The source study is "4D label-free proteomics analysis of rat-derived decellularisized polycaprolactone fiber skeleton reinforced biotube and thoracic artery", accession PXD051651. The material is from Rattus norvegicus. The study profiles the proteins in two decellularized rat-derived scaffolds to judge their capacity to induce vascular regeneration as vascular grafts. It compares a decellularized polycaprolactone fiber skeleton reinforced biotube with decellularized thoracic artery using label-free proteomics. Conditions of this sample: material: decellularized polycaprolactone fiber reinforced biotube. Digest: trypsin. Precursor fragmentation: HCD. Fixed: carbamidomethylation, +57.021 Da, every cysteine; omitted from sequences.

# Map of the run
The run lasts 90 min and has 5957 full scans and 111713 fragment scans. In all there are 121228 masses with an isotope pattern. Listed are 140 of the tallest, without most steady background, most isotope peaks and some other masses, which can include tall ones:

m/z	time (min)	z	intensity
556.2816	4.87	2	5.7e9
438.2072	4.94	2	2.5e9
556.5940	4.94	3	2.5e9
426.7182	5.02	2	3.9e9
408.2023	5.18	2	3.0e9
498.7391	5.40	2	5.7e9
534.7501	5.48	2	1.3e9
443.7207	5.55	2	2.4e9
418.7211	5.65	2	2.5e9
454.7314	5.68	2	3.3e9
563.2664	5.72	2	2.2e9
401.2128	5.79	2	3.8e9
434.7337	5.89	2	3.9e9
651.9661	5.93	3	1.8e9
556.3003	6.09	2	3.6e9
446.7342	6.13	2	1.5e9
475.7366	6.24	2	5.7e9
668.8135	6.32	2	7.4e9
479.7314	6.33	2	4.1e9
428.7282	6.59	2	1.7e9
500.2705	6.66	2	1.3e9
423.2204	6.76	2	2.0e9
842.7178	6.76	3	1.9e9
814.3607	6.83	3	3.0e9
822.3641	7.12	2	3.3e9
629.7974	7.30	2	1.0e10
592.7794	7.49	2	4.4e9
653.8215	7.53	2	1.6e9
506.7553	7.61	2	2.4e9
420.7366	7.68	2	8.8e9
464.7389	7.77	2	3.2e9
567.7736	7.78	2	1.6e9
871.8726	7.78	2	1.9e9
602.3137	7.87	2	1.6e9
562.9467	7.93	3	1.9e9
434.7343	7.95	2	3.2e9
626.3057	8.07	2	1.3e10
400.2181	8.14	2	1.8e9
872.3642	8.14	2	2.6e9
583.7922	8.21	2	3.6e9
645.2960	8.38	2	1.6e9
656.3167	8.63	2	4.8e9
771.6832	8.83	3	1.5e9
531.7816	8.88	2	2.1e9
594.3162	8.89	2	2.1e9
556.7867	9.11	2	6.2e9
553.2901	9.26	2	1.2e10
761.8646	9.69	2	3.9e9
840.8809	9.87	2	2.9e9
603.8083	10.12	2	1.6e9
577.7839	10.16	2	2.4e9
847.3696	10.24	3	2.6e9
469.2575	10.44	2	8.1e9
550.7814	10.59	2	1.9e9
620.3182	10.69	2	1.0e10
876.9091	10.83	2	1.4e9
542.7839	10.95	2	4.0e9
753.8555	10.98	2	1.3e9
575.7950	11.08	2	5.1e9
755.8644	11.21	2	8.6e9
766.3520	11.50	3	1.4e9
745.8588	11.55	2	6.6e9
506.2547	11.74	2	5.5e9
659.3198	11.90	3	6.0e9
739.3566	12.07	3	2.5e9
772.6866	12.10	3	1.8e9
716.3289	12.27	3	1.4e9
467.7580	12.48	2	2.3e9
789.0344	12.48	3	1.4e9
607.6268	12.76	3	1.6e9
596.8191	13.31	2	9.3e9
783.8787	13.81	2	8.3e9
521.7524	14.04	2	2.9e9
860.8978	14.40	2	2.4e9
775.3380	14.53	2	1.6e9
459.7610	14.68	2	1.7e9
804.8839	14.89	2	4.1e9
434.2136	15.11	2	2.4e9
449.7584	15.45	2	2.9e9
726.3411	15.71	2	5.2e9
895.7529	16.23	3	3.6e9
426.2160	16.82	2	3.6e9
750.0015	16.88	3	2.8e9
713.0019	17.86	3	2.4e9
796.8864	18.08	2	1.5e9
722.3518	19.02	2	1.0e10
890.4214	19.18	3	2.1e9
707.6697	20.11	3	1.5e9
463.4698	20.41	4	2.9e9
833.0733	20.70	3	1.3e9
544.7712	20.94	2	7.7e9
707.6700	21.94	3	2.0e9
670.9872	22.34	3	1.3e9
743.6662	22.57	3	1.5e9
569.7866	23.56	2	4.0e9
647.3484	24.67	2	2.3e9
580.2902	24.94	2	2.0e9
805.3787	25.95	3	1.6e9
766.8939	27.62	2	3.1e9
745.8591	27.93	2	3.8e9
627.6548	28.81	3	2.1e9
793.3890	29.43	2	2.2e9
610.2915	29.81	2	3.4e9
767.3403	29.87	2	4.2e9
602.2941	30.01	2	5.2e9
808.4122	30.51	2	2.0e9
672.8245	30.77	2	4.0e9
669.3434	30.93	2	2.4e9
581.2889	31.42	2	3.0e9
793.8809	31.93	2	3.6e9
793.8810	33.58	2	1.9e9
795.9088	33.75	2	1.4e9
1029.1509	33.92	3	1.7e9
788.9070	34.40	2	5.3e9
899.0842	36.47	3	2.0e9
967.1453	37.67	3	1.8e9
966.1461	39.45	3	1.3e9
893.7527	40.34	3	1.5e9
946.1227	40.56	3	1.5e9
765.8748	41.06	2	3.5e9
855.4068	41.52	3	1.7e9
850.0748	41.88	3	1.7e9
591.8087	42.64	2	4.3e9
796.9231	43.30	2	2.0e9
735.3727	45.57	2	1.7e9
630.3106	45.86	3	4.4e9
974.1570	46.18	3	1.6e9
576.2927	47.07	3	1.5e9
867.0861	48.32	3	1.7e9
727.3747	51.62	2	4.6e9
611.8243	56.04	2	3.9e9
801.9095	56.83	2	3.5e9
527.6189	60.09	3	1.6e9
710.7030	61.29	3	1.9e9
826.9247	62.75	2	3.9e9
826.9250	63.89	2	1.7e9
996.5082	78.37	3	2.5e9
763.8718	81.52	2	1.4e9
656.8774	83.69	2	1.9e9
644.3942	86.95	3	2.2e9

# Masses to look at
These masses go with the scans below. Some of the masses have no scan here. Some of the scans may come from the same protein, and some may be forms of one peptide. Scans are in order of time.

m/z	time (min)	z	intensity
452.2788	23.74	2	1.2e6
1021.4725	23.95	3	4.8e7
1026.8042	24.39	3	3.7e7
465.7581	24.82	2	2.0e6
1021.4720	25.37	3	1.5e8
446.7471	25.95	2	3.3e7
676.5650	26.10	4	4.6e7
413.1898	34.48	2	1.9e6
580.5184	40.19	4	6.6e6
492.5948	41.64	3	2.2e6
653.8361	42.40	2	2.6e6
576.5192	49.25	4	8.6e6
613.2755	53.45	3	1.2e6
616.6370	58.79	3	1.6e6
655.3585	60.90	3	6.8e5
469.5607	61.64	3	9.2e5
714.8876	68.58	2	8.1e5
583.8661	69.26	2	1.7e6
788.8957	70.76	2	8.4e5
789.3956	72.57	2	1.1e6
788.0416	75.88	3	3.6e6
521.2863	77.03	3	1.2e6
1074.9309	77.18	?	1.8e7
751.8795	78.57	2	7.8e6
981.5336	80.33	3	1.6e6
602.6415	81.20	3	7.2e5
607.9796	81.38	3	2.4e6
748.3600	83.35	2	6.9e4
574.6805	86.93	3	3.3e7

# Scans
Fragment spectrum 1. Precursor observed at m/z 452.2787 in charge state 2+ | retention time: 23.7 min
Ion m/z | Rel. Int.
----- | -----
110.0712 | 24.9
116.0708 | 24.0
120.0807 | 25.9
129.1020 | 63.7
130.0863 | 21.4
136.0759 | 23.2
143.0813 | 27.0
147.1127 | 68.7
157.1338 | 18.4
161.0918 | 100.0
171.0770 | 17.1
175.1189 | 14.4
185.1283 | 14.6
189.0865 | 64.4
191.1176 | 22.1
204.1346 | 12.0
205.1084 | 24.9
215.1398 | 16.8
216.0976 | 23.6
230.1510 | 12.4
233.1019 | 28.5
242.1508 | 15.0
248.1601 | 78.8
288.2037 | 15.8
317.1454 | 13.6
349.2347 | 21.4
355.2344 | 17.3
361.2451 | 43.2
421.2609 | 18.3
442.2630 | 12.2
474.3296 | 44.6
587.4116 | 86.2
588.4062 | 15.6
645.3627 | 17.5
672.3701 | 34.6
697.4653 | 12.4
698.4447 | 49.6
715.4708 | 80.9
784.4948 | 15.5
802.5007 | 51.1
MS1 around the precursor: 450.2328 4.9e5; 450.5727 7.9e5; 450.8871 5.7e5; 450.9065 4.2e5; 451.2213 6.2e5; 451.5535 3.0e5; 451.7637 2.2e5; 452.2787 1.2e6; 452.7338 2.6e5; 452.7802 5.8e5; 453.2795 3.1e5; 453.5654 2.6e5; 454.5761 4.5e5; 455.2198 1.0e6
Matches:
- TSQLLITK (90%)
- TSQLLLTK (10%)
Labelled peaks (top candidate): a2 161.0918 | y5 587.4116 | y6 715.4708 | y2 248.1601 | y1 147.1127 | b2 189.0865 | y1-H2O 129.1020 | y7 802.5007 | y6-NH3 698.4447 | y4 474.3296 | y3 361.2451 | internal SQ 216.0976 | y6-H2O^2 349.2347 | y1-NH3 130.0863 | internal QLL 355.2344 | b2-H2O 171.0770 | internal IT 215.1398 | y7-H2O 784.4948 | internal QL 242.1508 | b3 317.1454 | y2-H2O 230.1510 | y6-H2O 697.4653 | internal SQLL 442.2630

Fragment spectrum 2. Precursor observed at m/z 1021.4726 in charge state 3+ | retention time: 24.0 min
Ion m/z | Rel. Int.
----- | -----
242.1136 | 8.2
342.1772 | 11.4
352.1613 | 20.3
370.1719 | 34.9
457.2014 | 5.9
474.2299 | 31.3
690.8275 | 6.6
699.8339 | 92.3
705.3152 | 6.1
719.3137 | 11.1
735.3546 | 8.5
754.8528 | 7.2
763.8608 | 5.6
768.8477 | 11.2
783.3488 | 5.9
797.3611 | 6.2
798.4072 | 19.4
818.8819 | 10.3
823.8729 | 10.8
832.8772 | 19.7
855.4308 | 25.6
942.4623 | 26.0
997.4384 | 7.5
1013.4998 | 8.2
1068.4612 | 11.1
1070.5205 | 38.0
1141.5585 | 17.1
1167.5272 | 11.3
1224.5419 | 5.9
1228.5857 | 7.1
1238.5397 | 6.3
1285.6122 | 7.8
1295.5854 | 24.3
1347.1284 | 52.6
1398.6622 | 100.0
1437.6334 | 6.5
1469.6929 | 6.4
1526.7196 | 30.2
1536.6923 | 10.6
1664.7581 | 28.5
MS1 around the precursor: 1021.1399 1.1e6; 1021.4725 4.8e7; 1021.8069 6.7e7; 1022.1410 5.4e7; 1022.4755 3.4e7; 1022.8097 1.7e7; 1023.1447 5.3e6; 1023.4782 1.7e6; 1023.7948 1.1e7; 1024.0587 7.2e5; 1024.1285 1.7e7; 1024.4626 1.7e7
Matches: no confident match

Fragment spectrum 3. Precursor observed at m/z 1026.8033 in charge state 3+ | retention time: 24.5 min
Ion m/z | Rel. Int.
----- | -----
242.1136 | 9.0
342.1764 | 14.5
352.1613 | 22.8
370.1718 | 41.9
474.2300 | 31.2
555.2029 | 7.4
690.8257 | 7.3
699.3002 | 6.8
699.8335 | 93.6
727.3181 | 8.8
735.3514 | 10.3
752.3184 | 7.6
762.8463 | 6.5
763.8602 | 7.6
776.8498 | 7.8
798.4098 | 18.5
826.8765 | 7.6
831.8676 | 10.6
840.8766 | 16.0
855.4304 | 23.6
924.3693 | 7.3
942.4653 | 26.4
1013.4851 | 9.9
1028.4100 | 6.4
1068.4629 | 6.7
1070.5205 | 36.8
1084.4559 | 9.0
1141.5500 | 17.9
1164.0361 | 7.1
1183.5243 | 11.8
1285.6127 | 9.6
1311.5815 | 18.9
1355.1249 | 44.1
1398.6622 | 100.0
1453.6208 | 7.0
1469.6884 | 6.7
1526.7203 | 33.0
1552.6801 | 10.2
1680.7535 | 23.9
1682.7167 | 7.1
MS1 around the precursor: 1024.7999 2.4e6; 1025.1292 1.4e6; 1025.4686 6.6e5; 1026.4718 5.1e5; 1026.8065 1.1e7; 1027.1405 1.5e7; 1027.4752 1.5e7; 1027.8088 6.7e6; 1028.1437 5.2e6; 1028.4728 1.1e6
Matches: unassigned

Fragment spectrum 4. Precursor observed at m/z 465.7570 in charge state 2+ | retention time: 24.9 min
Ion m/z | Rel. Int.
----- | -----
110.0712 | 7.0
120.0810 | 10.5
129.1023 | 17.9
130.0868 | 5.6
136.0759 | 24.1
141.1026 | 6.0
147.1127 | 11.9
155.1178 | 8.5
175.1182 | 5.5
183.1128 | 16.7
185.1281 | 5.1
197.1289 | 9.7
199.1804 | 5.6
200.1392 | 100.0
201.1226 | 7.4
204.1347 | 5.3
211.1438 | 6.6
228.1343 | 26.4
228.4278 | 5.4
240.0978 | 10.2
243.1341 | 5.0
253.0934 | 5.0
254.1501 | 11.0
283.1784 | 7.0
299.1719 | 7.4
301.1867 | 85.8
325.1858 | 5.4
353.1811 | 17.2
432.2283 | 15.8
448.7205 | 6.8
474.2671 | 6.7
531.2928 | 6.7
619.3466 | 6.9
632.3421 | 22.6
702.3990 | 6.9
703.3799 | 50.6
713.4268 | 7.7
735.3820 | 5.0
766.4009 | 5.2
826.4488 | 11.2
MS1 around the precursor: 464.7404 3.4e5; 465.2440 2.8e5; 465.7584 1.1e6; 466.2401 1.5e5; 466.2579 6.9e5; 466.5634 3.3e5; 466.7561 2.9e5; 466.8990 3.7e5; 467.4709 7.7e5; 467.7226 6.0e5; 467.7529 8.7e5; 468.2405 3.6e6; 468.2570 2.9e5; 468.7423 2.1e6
Matches:
- NLATVMPGK (99%)
Labelled peaks: a2 200.1392 | y3 301.1867 | y7 703.3799 | b2 228.1343 | y6 632.3421 | y1-H2O 129.1023 | internal TV-H2O 183.1128 | y4 432.2283 | y1 147.1127 | internal TV 201.1226 | b3 299.1719 | y3-H2O 283.1784 | y5 531.2928 | y1-NH3 130.0868 | y2 204.1347 | internal LA 185.1281

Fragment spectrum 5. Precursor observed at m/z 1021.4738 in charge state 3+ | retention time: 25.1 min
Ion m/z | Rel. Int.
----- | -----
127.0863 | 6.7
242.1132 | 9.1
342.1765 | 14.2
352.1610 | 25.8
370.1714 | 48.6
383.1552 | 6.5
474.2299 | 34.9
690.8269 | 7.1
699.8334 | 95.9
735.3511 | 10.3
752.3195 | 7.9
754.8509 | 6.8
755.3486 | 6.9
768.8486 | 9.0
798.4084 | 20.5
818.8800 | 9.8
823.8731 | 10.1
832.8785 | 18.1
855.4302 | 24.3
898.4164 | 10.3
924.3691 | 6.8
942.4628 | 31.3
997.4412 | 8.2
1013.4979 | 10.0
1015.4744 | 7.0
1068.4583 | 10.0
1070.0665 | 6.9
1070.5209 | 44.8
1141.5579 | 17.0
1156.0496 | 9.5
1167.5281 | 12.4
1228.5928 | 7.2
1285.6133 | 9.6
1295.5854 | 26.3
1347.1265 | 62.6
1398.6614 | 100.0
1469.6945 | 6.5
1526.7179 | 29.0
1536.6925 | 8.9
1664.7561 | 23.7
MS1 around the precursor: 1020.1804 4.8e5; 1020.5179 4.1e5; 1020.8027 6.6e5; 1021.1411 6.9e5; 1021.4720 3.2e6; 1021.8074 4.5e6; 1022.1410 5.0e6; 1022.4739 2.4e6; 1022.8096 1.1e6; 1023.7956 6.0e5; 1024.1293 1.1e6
Matches: no confident match

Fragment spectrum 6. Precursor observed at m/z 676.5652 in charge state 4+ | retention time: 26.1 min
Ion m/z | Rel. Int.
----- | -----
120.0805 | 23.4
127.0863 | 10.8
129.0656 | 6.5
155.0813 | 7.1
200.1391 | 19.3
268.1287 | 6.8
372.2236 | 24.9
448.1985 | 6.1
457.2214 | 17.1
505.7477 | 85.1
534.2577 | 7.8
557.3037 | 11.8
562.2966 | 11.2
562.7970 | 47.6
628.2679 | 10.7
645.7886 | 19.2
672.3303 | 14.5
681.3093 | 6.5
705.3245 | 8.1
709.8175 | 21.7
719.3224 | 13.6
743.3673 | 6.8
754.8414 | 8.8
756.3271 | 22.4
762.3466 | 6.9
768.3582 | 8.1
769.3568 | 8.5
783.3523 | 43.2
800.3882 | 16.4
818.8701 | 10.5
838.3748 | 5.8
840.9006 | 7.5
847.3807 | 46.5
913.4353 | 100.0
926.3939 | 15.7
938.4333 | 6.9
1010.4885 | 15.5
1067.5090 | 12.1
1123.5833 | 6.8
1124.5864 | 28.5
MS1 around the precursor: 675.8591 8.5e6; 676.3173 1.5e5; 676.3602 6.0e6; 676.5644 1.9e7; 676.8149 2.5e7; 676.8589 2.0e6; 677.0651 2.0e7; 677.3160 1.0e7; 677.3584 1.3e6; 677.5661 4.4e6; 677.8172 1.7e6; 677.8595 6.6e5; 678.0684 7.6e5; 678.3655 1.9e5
Matches: unidentified

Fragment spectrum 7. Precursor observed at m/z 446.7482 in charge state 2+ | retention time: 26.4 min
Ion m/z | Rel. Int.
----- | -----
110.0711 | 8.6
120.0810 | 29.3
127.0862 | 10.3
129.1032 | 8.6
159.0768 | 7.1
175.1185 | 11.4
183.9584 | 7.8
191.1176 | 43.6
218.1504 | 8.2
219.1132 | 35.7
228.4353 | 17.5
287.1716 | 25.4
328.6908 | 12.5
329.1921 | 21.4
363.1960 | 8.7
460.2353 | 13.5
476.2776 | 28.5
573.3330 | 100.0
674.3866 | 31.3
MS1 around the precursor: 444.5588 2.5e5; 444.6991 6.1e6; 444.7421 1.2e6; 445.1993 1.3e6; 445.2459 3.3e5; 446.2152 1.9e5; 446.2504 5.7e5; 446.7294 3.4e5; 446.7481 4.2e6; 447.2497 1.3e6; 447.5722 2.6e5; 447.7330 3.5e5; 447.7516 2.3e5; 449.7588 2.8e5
Matches:
- AFTPLSTR (99%)
Labelled peaks: y5 573.3330 | a2 191.1176 | b2 219.1132 | y6 674.3866 | imm F 120.0810 | y4 476.2776 | y5^2 287.1716 | y6-H2O^2 328.6908 | y1 175.1185 | y3 363.1960

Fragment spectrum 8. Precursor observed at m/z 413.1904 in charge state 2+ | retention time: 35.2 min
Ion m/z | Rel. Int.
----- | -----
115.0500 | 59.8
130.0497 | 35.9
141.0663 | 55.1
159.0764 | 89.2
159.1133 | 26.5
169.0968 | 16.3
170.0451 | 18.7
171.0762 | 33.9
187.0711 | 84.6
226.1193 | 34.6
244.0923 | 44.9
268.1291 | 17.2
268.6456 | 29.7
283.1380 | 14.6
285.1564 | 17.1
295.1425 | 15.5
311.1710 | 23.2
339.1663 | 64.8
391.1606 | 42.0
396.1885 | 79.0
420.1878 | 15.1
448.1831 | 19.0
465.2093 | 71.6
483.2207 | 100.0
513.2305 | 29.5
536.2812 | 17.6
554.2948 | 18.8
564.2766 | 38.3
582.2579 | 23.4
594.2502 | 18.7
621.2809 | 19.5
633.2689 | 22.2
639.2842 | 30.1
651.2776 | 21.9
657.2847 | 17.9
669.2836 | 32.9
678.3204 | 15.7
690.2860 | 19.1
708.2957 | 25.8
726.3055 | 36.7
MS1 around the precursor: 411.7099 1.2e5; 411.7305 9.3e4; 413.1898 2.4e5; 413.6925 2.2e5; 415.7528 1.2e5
Matches: unidentified

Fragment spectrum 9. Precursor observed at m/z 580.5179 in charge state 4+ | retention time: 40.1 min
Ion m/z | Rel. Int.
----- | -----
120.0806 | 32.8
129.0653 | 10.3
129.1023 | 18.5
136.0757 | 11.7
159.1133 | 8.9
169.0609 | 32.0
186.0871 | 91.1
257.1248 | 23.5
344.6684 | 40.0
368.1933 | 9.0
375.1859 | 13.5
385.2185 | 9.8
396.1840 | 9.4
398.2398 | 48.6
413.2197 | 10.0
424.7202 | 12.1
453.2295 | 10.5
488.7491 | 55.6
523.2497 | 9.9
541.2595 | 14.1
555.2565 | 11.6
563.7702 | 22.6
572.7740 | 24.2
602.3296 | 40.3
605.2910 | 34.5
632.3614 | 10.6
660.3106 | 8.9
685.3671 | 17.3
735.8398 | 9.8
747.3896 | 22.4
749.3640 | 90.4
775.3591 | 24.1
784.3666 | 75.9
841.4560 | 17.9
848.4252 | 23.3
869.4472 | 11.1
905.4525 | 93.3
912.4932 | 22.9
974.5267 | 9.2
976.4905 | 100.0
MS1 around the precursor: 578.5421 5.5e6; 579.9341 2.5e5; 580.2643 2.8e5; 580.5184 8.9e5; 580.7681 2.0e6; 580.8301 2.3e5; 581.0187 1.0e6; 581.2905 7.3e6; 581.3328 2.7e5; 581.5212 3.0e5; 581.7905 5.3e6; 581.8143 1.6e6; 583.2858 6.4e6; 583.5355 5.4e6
Matches:
- FKDDVM[+15.9949]PGTYCEIDLDKEK (90%)
Labelled peaks: y13^2 784.3666 | b5 605.2910 | imm F 120.0806 | y13-H2O^2 775.3591 | y6 747.3896 | y1-H2O 129.1023 | imm Y 136.0757 | y5 632.3614 | y13^3 523.2497 | y12^2 735.8398
Probable co-eluting peptide: GQAGVM[+15.9949]GFPGPK/2 at m/z 581.29, with b2 186.0871 | b3 257.1248 | y4 398.2398 | y6 602.3296 | y7 749.3640 | y9 905.4525 | y10 976.4905

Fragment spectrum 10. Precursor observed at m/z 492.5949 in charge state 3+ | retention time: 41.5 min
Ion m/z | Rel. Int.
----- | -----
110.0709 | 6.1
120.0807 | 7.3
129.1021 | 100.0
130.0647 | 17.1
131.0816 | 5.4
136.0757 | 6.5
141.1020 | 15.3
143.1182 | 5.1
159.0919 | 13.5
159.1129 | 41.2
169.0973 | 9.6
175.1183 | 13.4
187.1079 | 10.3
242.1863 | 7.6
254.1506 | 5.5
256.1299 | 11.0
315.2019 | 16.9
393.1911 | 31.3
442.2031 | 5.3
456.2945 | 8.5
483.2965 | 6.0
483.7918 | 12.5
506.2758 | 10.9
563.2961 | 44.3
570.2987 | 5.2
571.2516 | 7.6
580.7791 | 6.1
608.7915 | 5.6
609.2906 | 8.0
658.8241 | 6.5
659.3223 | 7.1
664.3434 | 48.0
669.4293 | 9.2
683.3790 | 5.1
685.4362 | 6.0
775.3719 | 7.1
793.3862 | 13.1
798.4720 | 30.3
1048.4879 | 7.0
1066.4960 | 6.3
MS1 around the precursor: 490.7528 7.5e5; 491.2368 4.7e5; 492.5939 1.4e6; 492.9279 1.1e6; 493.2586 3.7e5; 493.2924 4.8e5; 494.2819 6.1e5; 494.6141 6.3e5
Matches:
- IKPASWETGISMR (99%)
Labelled peaks: y6 664.3434 | y5 563.2961 | y3 393.1911 | imm W 159.0919 | y1 175.1183 | y7 793.3862 | internal PAS 256.1299 | y4 506.2758 | y11-H2O^2 13C 609.2906 | internal PASWE 571.2516 | b2 242.1863 | y7-H2O 775.3719 | y9-H2O 1048.4879 | y9 1066.4960 | y11-H2O^2 608.7915

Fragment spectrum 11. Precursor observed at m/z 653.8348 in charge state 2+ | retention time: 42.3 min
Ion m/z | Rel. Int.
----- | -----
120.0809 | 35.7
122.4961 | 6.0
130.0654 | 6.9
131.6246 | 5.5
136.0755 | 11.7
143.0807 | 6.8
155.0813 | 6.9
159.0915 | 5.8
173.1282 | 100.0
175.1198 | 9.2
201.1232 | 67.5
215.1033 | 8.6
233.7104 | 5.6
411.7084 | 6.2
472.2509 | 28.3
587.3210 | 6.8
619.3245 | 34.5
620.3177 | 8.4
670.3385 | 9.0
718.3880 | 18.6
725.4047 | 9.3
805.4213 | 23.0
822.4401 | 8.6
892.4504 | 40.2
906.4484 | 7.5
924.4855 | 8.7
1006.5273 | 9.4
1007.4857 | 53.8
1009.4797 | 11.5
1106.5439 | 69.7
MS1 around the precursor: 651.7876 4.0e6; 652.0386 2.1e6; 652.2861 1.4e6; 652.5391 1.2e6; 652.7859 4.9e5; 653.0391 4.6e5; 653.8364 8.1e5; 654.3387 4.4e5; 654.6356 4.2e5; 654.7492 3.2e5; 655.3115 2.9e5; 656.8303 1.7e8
Matches:
- TVVDSSVFPAER (99%)
Labelled peaks: a2 173.1282 | y10 1106.5439 | b2 201.1232 | y9 1007.4857 | y8 892.4504 | imm F 120.0809 | y5 619.3245 | y4 472.2509 | y7 805.4213 | y6 718.3880 | y1 175.1198 | b7-H2O 670.3385 | internal VD 215.1033

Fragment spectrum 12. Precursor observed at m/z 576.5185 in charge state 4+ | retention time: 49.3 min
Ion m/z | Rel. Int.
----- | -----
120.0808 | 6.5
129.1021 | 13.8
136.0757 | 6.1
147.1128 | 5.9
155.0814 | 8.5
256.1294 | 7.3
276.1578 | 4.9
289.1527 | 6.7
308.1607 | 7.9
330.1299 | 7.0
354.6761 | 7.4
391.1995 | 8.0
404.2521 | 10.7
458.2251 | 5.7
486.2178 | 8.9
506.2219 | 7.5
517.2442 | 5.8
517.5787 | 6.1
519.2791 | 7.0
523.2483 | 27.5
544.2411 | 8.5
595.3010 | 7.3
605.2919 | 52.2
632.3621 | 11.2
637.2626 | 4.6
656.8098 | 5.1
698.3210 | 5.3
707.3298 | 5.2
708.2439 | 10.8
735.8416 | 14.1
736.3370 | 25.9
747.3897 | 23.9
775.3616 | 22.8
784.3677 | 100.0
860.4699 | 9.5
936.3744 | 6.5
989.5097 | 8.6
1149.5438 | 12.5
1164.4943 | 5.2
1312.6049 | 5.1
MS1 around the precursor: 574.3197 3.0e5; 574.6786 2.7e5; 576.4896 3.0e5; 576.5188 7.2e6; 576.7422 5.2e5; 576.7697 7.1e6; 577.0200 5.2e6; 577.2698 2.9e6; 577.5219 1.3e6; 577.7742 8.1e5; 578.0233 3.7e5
Against scan 9, the neutral mass is about 16.00 Da lighter. Recurring here: scan 9's b5, y5, y6, y12^2, y13^2 and y13^3.
Matches:
- FKDDVMPGTYCEIDLDKEK (99%)
Labelled peaks: y13^2 784.3677 | b5 605.2919 | y13^3 523.2483 | b6 736.3370 | y6 747.3897 | y13-H2O^2 775.3616 | y12^2 735.8416 | y1-H2O 129.1021 | y9 1149.5438 | y5 632.3621 | y3 404.2521 | y7 860.4699 | y8 989.5097 | internal PG 155.0814 | b3 391.1995 | b4 506.2219 | internal PGT 256.1294 | internal DDV 330.1299 | y4 519.2791 | imm F 120.0808 | imm Y 136.0757 | y1 147.1128 | internal KDDV 458.2251 | y11-H2O^2 698.3210 | y11^2 707.3298 | y10 1312.6049 | y10^2 656.8098 | y2 276.1578

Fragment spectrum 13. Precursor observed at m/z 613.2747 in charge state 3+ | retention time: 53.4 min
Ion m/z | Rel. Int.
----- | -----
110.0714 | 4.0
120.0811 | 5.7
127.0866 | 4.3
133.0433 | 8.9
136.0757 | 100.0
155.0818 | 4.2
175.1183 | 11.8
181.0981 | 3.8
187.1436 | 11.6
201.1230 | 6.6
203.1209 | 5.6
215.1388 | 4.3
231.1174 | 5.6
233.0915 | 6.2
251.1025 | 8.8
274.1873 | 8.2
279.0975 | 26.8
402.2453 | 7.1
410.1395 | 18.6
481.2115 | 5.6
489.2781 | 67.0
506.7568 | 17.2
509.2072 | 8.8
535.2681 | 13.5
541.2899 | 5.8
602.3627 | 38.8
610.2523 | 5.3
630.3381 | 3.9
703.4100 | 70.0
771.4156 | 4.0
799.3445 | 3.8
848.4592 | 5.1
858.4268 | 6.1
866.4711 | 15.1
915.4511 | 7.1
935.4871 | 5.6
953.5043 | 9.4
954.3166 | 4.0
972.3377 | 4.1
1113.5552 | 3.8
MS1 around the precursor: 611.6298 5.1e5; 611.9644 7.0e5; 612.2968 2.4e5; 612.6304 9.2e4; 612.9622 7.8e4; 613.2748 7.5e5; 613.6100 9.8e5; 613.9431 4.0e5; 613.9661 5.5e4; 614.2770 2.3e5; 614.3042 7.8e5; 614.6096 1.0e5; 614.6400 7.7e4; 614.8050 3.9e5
Matches:
- YDMVTDCSYTISQVR (99%)
Labelled peaks: imm Y 136.0757 | y6 703.4100 | y4 489.2781 | y5 602.3627 | b2 279.0975 | b3 410.1395 | y7 866.4711 | y1 175.1183 | internal TI-CO 187.1436 | y8 953.5043 | imm C(cam) 133.0433 | a2 251.1025 | b4 509.2072 | y2 274.1873 | y3 402.2453 | internal VT 201.1230 | internal MV-CO 203.1209 | a4 481.2115 | y8-H2O 935.4871 | internal MV 231.1174 | b5 610.2523 | y7-H2O 848.4592 | internal TI 215.1388 | b8 972.3377

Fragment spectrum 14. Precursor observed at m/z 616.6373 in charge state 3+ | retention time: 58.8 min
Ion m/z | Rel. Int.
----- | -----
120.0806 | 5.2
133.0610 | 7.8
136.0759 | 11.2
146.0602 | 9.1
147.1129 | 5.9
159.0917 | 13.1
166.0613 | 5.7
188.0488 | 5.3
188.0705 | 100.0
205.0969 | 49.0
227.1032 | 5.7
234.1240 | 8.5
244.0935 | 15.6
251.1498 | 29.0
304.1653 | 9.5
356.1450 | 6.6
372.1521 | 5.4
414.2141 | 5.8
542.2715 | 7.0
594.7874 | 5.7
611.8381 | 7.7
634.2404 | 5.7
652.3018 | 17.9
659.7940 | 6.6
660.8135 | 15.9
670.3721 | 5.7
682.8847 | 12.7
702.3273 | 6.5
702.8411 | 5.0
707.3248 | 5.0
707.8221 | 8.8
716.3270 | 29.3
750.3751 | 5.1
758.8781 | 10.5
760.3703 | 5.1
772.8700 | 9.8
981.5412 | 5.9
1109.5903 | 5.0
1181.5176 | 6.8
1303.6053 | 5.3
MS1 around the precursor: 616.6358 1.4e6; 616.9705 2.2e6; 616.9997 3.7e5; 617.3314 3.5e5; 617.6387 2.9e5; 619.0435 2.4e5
Matches:
- LHYQKPEEYDQLVW (99%)
Labelled peaks: y1 205.0969 | b11^2 716.3270 | b2 251.1498 | b10^2 652.3018 | internal DQ 244.0935 | imm W 159.0917 | imm Y 136.0759 | b12^2 772.8700 | y2 304.1653 | b11-NH3^2 707.8221 | b4 542.2715 | internal PEE 356.1450 | b3 414.2141 | b9^2 594.7874 | internal PE 227.1032 | b5 670.3721 | b10 1303.6053 | b11-H2O^2 707.3248

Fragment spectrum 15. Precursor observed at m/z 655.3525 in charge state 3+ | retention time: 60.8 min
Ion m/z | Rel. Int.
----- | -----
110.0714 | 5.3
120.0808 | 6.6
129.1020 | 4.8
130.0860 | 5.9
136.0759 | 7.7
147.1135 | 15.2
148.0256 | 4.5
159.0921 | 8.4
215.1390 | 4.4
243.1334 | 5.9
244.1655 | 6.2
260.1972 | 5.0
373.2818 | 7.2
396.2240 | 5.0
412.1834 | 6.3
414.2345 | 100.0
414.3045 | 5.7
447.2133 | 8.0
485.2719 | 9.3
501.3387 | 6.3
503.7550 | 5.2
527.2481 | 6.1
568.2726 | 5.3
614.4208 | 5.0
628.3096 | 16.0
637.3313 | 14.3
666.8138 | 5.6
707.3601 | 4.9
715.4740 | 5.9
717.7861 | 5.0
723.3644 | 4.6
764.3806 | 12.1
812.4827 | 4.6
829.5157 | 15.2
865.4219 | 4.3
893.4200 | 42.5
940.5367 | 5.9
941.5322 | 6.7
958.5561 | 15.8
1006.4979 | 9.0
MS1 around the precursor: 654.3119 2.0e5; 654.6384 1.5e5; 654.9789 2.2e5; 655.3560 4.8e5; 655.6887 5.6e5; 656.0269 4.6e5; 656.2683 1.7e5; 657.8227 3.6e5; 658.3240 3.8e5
Matches:
- RPPGGAGGGGELENTLQLIK (90%)
Labelled peaks: b11 893.4200 | y8 958.5561 | y1 147.1135 | y7 829.5157 | b10 764.3806 | b12 1006.4979 | b11^2 447.2133 | y3 373.2818 | y8-NH3 941.5322 | y4 501.3387 | internal EL 243.1334 | y8-H2O 940.5367 | y6 715.4740 | y1-NH3 130.0860 | b15-H2O^2 666.8138 | b13^2 568.2726 | b12^2 503.7550 | y2 260.1972 | y5 614.4208 | b9 707.3601 | y1-H2O 129.1020 | y7-NH3 812.4827 | b16-H2O^2 723.3644 | internal TL 215.1390 | a11 865.4219

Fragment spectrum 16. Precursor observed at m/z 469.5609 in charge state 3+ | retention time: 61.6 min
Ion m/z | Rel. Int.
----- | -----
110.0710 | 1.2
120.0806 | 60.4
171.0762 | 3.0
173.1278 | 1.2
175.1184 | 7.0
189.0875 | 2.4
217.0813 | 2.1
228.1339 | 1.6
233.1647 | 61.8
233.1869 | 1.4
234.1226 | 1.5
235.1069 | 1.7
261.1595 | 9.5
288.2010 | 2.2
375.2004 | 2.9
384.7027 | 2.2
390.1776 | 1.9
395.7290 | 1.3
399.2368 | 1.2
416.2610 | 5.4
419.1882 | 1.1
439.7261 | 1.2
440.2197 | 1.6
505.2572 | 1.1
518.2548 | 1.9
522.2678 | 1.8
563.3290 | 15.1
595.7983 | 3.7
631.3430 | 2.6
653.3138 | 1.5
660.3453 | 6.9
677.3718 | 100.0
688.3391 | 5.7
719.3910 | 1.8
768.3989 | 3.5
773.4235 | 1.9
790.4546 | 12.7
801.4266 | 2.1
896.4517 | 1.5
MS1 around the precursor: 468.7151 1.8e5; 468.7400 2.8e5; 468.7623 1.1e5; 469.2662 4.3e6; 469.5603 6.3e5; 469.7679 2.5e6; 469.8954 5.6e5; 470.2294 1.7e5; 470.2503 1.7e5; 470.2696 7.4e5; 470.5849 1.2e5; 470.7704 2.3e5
Matches:
- TDFFQHLVEDR (99%)
Labelled peaks: imm F 120.0806 | y1 175.1184 | y9^2 595.7983 | y6 768.3989 | y5 631.3430 | a2 189.0875 | y6^2 384.7027 | b2 217.0813 | y4 518.2548 | y8^2 522.2678 | y7-NH3^2 440.2197 | y10^2 653.3138 | y7 896.4517 | y7-H2O^2 439.7261 | imm H 110.0710 | y3 419.1882
Probable co-eluting peptide: FINFQLR/2 at m/z 469.27, with b2 261.1595 | y2 288.2010 | b3 375.2004 | y3 416.2610 | y4 563.3290 | y5 677.3718 | y6 790.4546

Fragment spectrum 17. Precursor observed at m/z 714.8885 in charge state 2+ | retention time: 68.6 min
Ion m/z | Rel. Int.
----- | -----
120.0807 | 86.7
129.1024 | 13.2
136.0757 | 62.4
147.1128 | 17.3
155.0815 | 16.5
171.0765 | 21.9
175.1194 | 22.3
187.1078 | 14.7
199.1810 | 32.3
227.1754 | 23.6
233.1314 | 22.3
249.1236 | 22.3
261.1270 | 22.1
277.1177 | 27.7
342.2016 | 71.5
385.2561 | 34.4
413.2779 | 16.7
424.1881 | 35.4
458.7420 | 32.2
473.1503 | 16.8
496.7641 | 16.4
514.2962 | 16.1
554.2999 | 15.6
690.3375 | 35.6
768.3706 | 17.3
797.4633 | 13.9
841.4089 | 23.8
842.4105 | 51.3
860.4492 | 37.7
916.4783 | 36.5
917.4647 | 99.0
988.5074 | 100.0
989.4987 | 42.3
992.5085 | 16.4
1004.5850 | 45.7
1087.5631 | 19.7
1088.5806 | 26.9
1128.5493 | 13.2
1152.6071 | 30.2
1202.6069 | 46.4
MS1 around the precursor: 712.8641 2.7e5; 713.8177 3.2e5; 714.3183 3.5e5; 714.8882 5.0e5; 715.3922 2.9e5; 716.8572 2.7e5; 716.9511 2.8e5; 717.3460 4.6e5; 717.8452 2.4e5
Matches:
- LLDVAGGLGTDELR (99%)
Labelled peaks: y10 988.5074 | y9 917.4647 | b3 342.2016 | y12 1202.6069 | y8 860.4492 | y6 690.3375 | a2 199.1810 | b2 227.1754 | y1 175.1194 | y11 1087.5631

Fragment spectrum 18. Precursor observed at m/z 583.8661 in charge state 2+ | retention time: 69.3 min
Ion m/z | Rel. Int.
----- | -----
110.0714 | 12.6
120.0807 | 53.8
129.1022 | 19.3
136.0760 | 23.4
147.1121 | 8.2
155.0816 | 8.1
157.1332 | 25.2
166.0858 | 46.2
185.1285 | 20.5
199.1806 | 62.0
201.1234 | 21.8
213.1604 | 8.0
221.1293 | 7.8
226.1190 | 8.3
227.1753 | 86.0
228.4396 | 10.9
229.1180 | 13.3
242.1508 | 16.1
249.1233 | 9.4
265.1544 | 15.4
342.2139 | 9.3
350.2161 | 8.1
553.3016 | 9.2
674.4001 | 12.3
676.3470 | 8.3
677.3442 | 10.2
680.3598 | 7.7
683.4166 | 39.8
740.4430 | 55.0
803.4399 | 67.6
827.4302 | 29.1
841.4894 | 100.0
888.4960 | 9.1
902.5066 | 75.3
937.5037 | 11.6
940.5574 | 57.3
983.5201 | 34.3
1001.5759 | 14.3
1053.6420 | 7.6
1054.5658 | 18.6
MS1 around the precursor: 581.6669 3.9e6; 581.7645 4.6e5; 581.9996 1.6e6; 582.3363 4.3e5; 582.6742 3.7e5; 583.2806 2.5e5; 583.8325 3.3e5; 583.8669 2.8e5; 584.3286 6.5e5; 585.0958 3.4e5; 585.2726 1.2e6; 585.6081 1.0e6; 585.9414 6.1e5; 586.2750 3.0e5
Matches:
- LLVTGPLALNR (99%)
Labelled peaks: y8 841.4894 | b2 227.1753 | a2 199.1806 | y9 940.5574 | y7 740.4430 | y6 683.4166 | y6^2 342.2139 | y10 1053.6420

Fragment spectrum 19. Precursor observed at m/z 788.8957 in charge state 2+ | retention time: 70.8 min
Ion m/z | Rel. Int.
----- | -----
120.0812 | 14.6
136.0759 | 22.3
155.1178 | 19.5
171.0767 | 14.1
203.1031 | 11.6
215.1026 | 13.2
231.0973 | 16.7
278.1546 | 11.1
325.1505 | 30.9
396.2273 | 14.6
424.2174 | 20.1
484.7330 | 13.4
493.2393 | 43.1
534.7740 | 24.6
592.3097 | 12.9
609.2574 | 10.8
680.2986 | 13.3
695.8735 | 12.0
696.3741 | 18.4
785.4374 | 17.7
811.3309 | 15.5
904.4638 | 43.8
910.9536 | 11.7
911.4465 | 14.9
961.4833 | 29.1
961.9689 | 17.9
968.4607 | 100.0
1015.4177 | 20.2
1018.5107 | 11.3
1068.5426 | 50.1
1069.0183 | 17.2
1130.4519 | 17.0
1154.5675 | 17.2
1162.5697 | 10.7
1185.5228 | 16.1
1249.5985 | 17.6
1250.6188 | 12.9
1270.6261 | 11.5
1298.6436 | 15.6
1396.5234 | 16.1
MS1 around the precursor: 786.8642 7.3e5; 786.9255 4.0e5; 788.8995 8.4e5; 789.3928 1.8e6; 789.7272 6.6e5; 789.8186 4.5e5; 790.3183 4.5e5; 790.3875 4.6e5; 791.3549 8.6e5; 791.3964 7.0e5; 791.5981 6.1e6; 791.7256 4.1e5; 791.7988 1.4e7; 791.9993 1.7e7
Matches:
- VDISSNGEDWITLK (90%)
Labelled peaks: y7 904.4638 | y8 961.4833 | y11 1249.5985 | b2 215.1026 | y10 1162.5697

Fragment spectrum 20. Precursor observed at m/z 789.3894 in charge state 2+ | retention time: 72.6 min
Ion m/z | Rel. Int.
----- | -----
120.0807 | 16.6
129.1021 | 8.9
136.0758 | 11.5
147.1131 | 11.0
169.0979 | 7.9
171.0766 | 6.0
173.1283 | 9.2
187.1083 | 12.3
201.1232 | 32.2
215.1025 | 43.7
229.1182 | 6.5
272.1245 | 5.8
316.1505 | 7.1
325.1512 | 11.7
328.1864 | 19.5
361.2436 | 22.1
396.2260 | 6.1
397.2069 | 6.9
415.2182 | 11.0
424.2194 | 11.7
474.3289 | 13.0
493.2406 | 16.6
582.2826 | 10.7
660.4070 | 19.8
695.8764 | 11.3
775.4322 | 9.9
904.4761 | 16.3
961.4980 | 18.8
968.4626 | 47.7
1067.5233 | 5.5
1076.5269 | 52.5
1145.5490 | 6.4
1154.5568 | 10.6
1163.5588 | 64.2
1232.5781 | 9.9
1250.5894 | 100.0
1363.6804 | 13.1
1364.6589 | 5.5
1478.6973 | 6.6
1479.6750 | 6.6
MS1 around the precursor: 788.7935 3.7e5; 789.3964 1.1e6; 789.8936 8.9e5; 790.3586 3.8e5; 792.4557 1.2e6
Against scan 19, this peptide measures about 0.99 Da heavier. The peaks in common include scan 19's b2, y7 and y8. Shifted by that mass: scan 19's y10 to 1163.5588, y11 to 1250.5894.
Matches:
- VDISSN[+0.9840]GEDWITLK (99%)
Labelled peaks: y11 1250.5894 | y10 1163.5588 | y9 1076.5269 | b2 215.1025 | internal IS 201.1232 | y3 361.2436 | y5 660.4070 | b3 328.1864 | y8 961.4980 | y7 904.4761 | y12 1363.6804 | y4 474.3289 | a2 187.1083 | y1 147.1131 | b4 415.2182 | y10^2 582.2826 | y11-H2O 1232.5781 | y6 775.4322 | internal IS-CO 173.1283 | y1-H2O 129.1021 | internal DIS 316.1505 | b4-H2O 397.2069 | y13 1478.6973 | internal DI 229.1182 | y10-H2O 1145.5490

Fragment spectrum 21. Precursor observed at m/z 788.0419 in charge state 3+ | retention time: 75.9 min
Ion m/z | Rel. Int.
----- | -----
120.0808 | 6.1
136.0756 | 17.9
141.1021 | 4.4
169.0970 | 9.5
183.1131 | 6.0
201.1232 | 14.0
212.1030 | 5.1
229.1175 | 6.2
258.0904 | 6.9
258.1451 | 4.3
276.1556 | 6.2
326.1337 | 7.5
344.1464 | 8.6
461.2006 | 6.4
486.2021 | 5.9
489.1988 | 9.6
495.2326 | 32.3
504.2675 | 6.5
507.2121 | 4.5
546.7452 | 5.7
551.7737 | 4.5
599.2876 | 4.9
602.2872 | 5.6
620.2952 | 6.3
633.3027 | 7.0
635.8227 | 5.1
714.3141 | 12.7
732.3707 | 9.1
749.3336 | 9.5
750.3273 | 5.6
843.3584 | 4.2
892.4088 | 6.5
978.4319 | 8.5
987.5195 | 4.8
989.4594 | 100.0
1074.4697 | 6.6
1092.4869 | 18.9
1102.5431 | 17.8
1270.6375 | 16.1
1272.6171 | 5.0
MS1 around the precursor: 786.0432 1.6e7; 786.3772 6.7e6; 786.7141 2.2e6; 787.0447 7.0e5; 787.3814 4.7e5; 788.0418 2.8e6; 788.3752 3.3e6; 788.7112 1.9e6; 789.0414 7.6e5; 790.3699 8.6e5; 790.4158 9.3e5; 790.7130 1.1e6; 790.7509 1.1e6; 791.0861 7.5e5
Matches:
- EVDYLETQNPALPCVELDEK (99%)
Labelled peaks: y8 989.4594 | y8^2 495.2326 | b9 1092.4869 | imm Y 136.0756 | y9 1102.5431 | y11 1270.6375 | a2 201.1232 | internal PCVELD 714.3141 | b4-H2O 489.1988 | b6 749.3336 | internal PA 169.0970 | y6 732.3707 | b3 344.1464 | b8 978.4319 | b3-H2O 326.1337 | y5 633.3027 | internal PC 258.0904 | b9-H2O 1074.4697 | y4 504.2675 | y7 892.4088 | b5 620.2952 | b2 229.1175 | y2 276.1556 | internal PCVE 486.2021 | b5-H2O 602.2872 | internal NP 212.1030 | y11^2 635.8227 | internal PCVEL 599.2876 | y9^2 551.7737 | b4 507.2121 | internal PA-CO 141.1021 | y2-H2O 258.1451

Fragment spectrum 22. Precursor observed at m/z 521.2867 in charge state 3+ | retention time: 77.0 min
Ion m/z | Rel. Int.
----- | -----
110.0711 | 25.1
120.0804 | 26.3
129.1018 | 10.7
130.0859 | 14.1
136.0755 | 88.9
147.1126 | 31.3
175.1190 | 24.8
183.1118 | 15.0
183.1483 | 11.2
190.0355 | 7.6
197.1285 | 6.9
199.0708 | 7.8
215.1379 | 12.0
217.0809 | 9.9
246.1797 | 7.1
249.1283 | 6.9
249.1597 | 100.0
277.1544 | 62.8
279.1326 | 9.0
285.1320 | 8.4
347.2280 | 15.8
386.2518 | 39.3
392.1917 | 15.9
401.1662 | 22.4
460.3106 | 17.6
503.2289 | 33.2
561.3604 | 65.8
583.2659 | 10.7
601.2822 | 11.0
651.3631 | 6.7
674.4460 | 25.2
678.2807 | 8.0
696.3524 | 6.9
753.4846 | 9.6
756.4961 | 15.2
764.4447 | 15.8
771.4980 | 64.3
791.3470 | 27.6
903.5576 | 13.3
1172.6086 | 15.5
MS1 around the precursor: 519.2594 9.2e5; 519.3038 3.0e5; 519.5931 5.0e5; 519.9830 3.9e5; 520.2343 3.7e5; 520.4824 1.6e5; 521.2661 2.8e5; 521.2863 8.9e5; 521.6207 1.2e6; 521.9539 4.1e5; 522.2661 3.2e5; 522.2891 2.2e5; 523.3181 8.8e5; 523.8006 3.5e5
Matches:
- IYIGDDNPLTLTVK (99%)
Labelled peaks: a2 249.1597 | imm Y 136.0755 | y5 561.3604 | y7 771.4980 | b2 277.1544 | y7^2 386.2518 | y1 147.1126 | b7 791.3470 | y6 674.4460 | internal IGDD 401.1662 | y4 460.3106 | y3 347.2280 | y11 1172.6086 | y1-NH3 130.0859 | internal LT 215.1379 | y1-H2O 129.1018 | y7-H2O 753.4846 | y2 246.1797 | internal LT-H2O 197.1285

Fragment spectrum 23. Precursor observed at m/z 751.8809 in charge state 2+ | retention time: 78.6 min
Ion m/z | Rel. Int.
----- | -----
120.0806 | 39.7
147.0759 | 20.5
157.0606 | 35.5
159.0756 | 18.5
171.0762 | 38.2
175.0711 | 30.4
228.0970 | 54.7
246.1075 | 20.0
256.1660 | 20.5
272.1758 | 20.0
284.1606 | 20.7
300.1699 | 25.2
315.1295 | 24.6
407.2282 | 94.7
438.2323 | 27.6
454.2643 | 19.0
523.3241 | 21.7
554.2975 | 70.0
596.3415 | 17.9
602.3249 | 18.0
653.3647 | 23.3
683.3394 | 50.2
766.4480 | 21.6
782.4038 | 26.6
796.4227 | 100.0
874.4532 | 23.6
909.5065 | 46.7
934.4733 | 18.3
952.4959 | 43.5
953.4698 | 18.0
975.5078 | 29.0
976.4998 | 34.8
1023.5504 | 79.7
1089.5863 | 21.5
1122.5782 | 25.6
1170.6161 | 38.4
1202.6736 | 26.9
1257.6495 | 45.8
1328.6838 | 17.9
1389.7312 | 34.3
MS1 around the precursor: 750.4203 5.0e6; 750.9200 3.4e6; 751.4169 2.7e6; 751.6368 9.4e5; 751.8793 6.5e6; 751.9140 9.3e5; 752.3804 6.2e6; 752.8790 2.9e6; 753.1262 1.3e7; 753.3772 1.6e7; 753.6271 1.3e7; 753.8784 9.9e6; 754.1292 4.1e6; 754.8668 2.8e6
Matches:
- SSASFNIIEFPYK (99%)
Labelled peaks: y6 796.4227 | y3 407.2282 | y8 1023.5504 | y4 554.2975 | b3-H2O 228.0970 | y5 683.3394 | y7 909.5065 | y10 1257.6495 | imm F 120.0806 | y9 1170.6161 | b2-H2O 157.0606 | b2 175.0711 | b4-H2O 315.1295 | a2 147.0759 | b3 246.1075 | internal SA 159.0756 | y11 1328.6838

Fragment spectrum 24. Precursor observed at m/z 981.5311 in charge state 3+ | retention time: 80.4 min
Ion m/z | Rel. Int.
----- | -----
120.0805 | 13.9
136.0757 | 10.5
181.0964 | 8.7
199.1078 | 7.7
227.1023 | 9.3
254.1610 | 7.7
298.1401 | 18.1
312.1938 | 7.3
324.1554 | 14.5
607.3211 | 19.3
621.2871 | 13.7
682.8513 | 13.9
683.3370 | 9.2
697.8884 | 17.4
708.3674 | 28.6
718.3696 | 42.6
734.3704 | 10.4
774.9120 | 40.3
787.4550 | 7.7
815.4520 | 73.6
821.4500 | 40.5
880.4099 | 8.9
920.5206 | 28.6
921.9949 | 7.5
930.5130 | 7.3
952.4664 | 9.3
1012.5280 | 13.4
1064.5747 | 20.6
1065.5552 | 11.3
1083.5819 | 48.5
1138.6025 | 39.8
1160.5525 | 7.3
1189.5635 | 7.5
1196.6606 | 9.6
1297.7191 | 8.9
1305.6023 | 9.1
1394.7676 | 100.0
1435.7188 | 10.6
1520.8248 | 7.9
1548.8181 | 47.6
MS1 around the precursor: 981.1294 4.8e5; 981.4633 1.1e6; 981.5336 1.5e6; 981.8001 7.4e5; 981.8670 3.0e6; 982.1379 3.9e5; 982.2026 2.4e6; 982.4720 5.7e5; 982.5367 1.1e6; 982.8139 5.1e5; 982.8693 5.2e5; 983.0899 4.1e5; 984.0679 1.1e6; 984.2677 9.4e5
Matches:
- RPPPAPAQPPEPEALPTIYVITPTYAR (98%)
Labelled peaks: y12 1394.7676 | b8 815.4520 | y9 1083.5819 | b15 1548.8181 | b14^2 718.3696 | y7 821.4500 | b15^2 774.9120 | b11 1138.6025 | y8 920.5206 | y6 708.3674 | y19^2 1064.5747 | y5 607.3211 | internal PEA 298.1401 | y12^2 697.8884 | internal PPE 324.1554 | b13^2 682.8513 | internal PPEPEA 621.2871 | imm Y 136.0757 | y10 1196.6606 | internal PE 227.1023 | y11 1297.7191 | internal PT-H2O 181.0964 | a15 1520.8248 | internal PT 199.1078 | a8 787.4550 | b2 254.1610 | b18-NH3^2 921.9949 | b18^2 930.5130 | internal LPT 312.1938

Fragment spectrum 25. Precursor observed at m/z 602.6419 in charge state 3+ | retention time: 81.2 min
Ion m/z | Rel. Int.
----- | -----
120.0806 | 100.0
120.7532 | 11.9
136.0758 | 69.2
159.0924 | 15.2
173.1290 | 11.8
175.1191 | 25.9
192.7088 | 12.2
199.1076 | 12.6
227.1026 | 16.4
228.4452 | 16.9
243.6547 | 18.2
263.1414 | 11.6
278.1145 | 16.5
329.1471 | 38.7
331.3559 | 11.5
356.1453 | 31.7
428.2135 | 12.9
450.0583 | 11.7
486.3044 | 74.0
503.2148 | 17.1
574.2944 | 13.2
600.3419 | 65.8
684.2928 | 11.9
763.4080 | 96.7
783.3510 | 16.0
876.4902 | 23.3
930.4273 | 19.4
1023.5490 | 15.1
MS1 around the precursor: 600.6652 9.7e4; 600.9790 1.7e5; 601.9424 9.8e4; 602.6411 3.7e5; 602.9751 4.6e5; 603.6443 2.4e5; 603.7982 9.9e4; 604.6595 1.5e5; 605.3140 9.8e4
Matches:
- VNDVPEEFLYNPLTR (99%)
Labelled peaks: imm F 120.0806 | y6 763.4080 | y4 486.3044 | imm Y 136.0758 | y5 600.3419 | b3 329.1471 | internal PEE 356.1453 | y1 175.1191 | y7 876.4902 | b8 930.4273 | y4^2 243.6547 | internal PEEF 503.2148 | internal YN 278.1145 | internal PE 227.1026 | b7 783.3510 | y8 1023.5490 | b4 428.2135 | internal PE-CO 199.1076

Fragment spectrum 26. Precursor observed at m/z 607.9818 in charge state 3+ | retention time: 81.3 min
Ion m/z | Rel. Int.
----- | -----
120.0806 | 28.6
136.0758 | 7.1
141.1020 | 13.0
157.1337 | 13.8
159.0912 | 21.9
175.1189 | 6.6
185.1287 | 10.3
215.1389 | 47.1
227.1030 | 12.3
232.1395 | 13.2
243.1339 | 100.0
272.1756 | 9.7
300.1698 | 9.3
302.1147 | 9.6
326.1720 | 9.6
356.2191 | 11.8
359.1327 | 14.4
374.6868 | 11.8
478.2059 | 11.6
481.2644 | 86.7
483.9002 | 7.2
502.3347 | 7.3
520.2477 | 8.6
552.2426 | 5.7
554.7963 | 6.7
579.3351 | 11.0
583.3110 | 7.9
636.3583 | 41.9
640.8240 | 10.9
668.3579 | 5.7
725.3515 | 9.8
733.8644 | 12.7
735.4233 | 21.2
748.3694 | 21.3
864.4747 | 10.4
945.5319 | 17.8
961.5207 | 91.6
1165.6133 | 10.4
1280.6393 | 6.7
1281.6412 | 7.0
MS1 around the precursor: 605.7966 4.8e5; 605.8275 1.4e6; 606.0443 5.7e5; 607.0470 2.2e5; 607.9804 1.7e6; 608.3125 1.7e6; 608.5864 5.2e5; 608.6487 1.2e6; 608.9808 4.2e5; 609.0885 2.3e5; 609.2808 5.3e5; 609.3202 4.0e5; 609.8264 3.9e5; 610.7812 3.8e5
Matches:
- LEIWDGFPEVGPHIGR (99%)
Labelled peaks: b2 243.1339 | y9 961.5207 | y9^2 481.2644 | a2 215.1389 | y6 636.3583 | imm F 120.0806 | imm W 159.0912 | y7 735.4233 | internal WDG 359.1327 | y2 232.1395 | y13^2 733.8644 | internal PE 227.1030 | b3 356.2191 | y5 579.3351 | y12^2 640.8240 | y8 864.4747 | y11 1165.6133 | y13-NH3^2 725.3515 | internal IW-CO 272.1756 | internal WD 302.1147 | internal PEV 326.1720 | internal IW 300.1698 | y11^2 583.3110 | y12 13C 1281.6412 | y10^2 554.7963 | y12 1280.6393 | y1 175.1189

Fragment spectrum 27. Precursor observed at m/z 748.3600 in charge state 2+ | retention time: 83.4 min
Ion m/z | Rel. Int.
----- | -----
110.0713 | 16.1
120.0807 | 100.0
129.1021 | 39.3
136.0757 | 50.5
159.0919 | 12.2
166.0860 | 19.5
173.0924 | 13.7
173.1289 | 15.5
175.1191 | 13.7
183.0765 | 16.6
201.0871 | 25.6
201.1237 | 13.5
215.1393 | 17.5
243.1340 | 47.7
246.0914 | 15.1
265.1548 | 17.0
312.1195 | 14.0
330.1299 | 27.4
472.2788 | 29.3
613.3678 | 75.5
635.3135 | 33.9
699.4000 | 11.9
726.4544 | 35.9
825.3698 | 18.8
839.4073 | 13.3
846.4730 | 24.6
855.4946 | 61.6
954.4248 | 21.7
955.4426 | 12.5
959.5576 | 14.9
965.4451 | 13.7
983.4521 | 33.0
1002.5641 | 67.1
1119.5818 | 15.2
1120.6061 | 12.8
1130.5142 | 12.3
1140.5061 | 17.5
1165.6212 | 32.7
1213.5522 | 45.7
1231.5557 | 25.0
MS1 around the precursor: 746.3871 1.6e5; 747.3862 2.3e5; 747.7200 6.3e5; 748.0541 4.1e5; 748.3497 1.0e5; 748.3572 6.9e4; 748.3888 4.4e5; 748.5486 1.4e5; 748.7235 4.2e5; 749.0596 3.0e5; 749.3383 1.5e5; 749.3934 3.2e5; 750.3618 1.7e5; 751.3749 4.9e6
Matches:
- GMGMCLFNLPEVK (90%)
Labelled peaks: imm F 120.0807 | y1-H2O 129.1021 | y4 472.2788 | y7 846.4730 | y9 1119.5818 | b3 246.0914 | y8 959.5576 | y6 699.4000

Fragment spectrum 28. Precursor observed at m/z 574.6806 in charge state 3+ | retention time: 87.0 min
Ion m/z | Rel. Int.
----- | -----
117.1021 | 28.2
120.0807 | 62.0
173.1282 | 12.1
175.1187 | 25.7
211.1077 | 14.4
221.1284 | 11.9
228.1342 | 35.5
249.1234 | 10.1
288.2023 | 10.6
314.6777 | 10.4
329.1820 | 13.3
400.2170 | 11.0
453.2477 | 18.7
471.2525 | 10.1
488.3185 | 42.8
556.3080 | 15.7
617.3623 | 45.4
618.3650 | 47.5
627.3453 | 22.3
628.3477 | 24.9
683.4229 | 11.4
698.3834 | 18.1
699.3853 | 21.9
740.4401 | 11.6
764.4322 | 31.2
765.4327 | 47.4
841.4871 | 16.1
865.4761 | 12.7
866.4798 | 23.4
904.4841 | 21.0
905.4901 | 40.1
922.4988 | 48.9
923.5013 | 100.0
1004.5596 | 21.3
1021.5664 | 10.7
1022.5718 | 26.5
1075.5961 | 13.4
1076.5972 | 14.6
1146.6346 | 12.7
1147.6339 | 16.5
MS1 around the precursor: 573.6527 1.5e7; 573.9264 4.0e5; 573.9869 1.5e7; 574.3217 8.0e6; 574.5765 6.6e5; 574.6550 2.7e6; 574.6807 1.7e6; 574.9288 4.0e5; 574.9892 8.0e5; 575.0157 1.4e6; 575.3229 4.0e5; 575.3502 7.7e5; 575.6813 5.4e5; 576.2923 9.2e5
Against scan 18, this peptide measures about 555.30 Da heavier. The peaks in common include scan 18's y6, y7 and y8.
Matches:
- QLGSGLLLVTGPLALNR (90%)
Labelled peaks: y1 175.1187 | y8 841.4871 | b6 556.3080 | y7 740.4401 | y6 683.4229
Probable co-eluting peptide: VQSLQAAVGTFESILR/3 at m/z 573.65, with b2 228.1342 | y2 288.2023 | y4 488.3185 | y5 617.3623 | b6 627.3453 | b7 698.3834 | y6 764.4322 | y7 865.4761 | y8 922.4988 | y9 1021.5664

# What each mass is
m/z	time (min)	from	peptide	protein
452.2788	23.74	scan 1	TSQLLITK	Slamf9
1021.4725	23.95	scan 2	unknown	-
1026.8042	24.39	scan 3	unknown	-
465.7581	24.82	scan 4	NLATVMPGK	Slamf9
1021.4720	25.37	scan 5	unknown	-
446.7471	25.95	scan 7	AFTPLSTR	Nrp1
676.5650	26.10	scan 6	unknown	-
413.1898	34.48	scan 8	unknown	-
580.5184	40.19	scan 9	FKDDVM[+15.9949]PGTYCEIDLDKEK	Tm9sf3
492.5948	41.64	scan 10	IKPASWETGISMR	Nrp1
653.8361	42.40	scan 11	TVVDSSVFPAER	Olfml3
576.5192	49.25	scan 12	FKDDVMPGTYCEIDLDKEK	Tm9sf3
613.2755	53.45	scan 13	YDMVTDCSYTISQVR	Olfml3
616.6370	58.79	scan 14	LHYQKPEEYDQLVW	Nrp1
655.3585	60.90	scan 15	RPPGGAGGGGELENTLQLIK	Olfml3
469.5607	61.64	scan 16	TDFFQHLVEDR	Sec24b
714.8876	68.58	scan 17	LLDVAGGLGTDELR	Las1l
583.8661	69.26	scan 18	LLVTGPLALNR	Rpl6
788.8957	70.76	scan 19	VDISSNGEDWITLK	Nrp1
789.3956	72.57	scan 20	VDISSN[+0.9840]GEDWITLK	Nrp1
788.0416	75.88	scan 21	EVDYLETQNPALPCVELDEK	Olfml3
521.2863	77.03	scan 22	IYIGDDNPLTLTVK	Itgav
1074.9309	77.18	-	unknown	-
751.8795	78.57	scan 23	SSASFNIIEFPYK	Itgav
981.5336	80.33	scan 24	RPPPAPAQPPEPEALPTIYVITPTYAR	B3gat3
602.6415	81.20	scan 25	VNDVPEEFLYNPLTR	Sec24b
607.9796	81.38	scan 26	LEIWDGFPEVGPHIGR	Nrp1
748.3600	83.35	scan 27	GMGMCLFNLPEVK	-
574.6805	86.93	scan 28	QLGSGLLLVTGPLALNR	Rpl6

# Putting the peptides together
- Scans 1 and 4: 2 peptides of SLAM family member 9 (Slamf9, D3ZLA6). These scans cover residues 58-66 and 114-121 of its 285 residues.
- Scans 7, 10, 14, 19, 20 and 26: 5 peptides of Neuropilin-1 (Nrp1, Q9QWJ9). These scans cover residues 211-226, 360-373, 406-418, 553-560 and 740-753 of its 922 residues.
- Scans 11, 13, 15 and 21: 4 peptides of Olfactomedin-like protein 3 (Olfml3, B0BNI5). These scans cover residues 93-112, 129-143, 224-243 and 250-261 of its 406 residues.
- Scans 16 and 25: 2 peptides of SEC24 homolog B, COPII coat complex component (Sec24b, A0ABK0LR69). These scans cover residues 648-662 and 1254-1264 of its 1284 residues.
- Scans 18 and 28: 2 peptides of Large ribosomal subunit protein eL6 (Rpl6, P21533). These scans cover residues 177-193 of its 298 residues.
- Scans 22 and 23: 2 peptides of Integrin subunit alpha V (Itgav, F1LZX9). These scans cover residues 647-660 and 947-959 of its 1043 residues.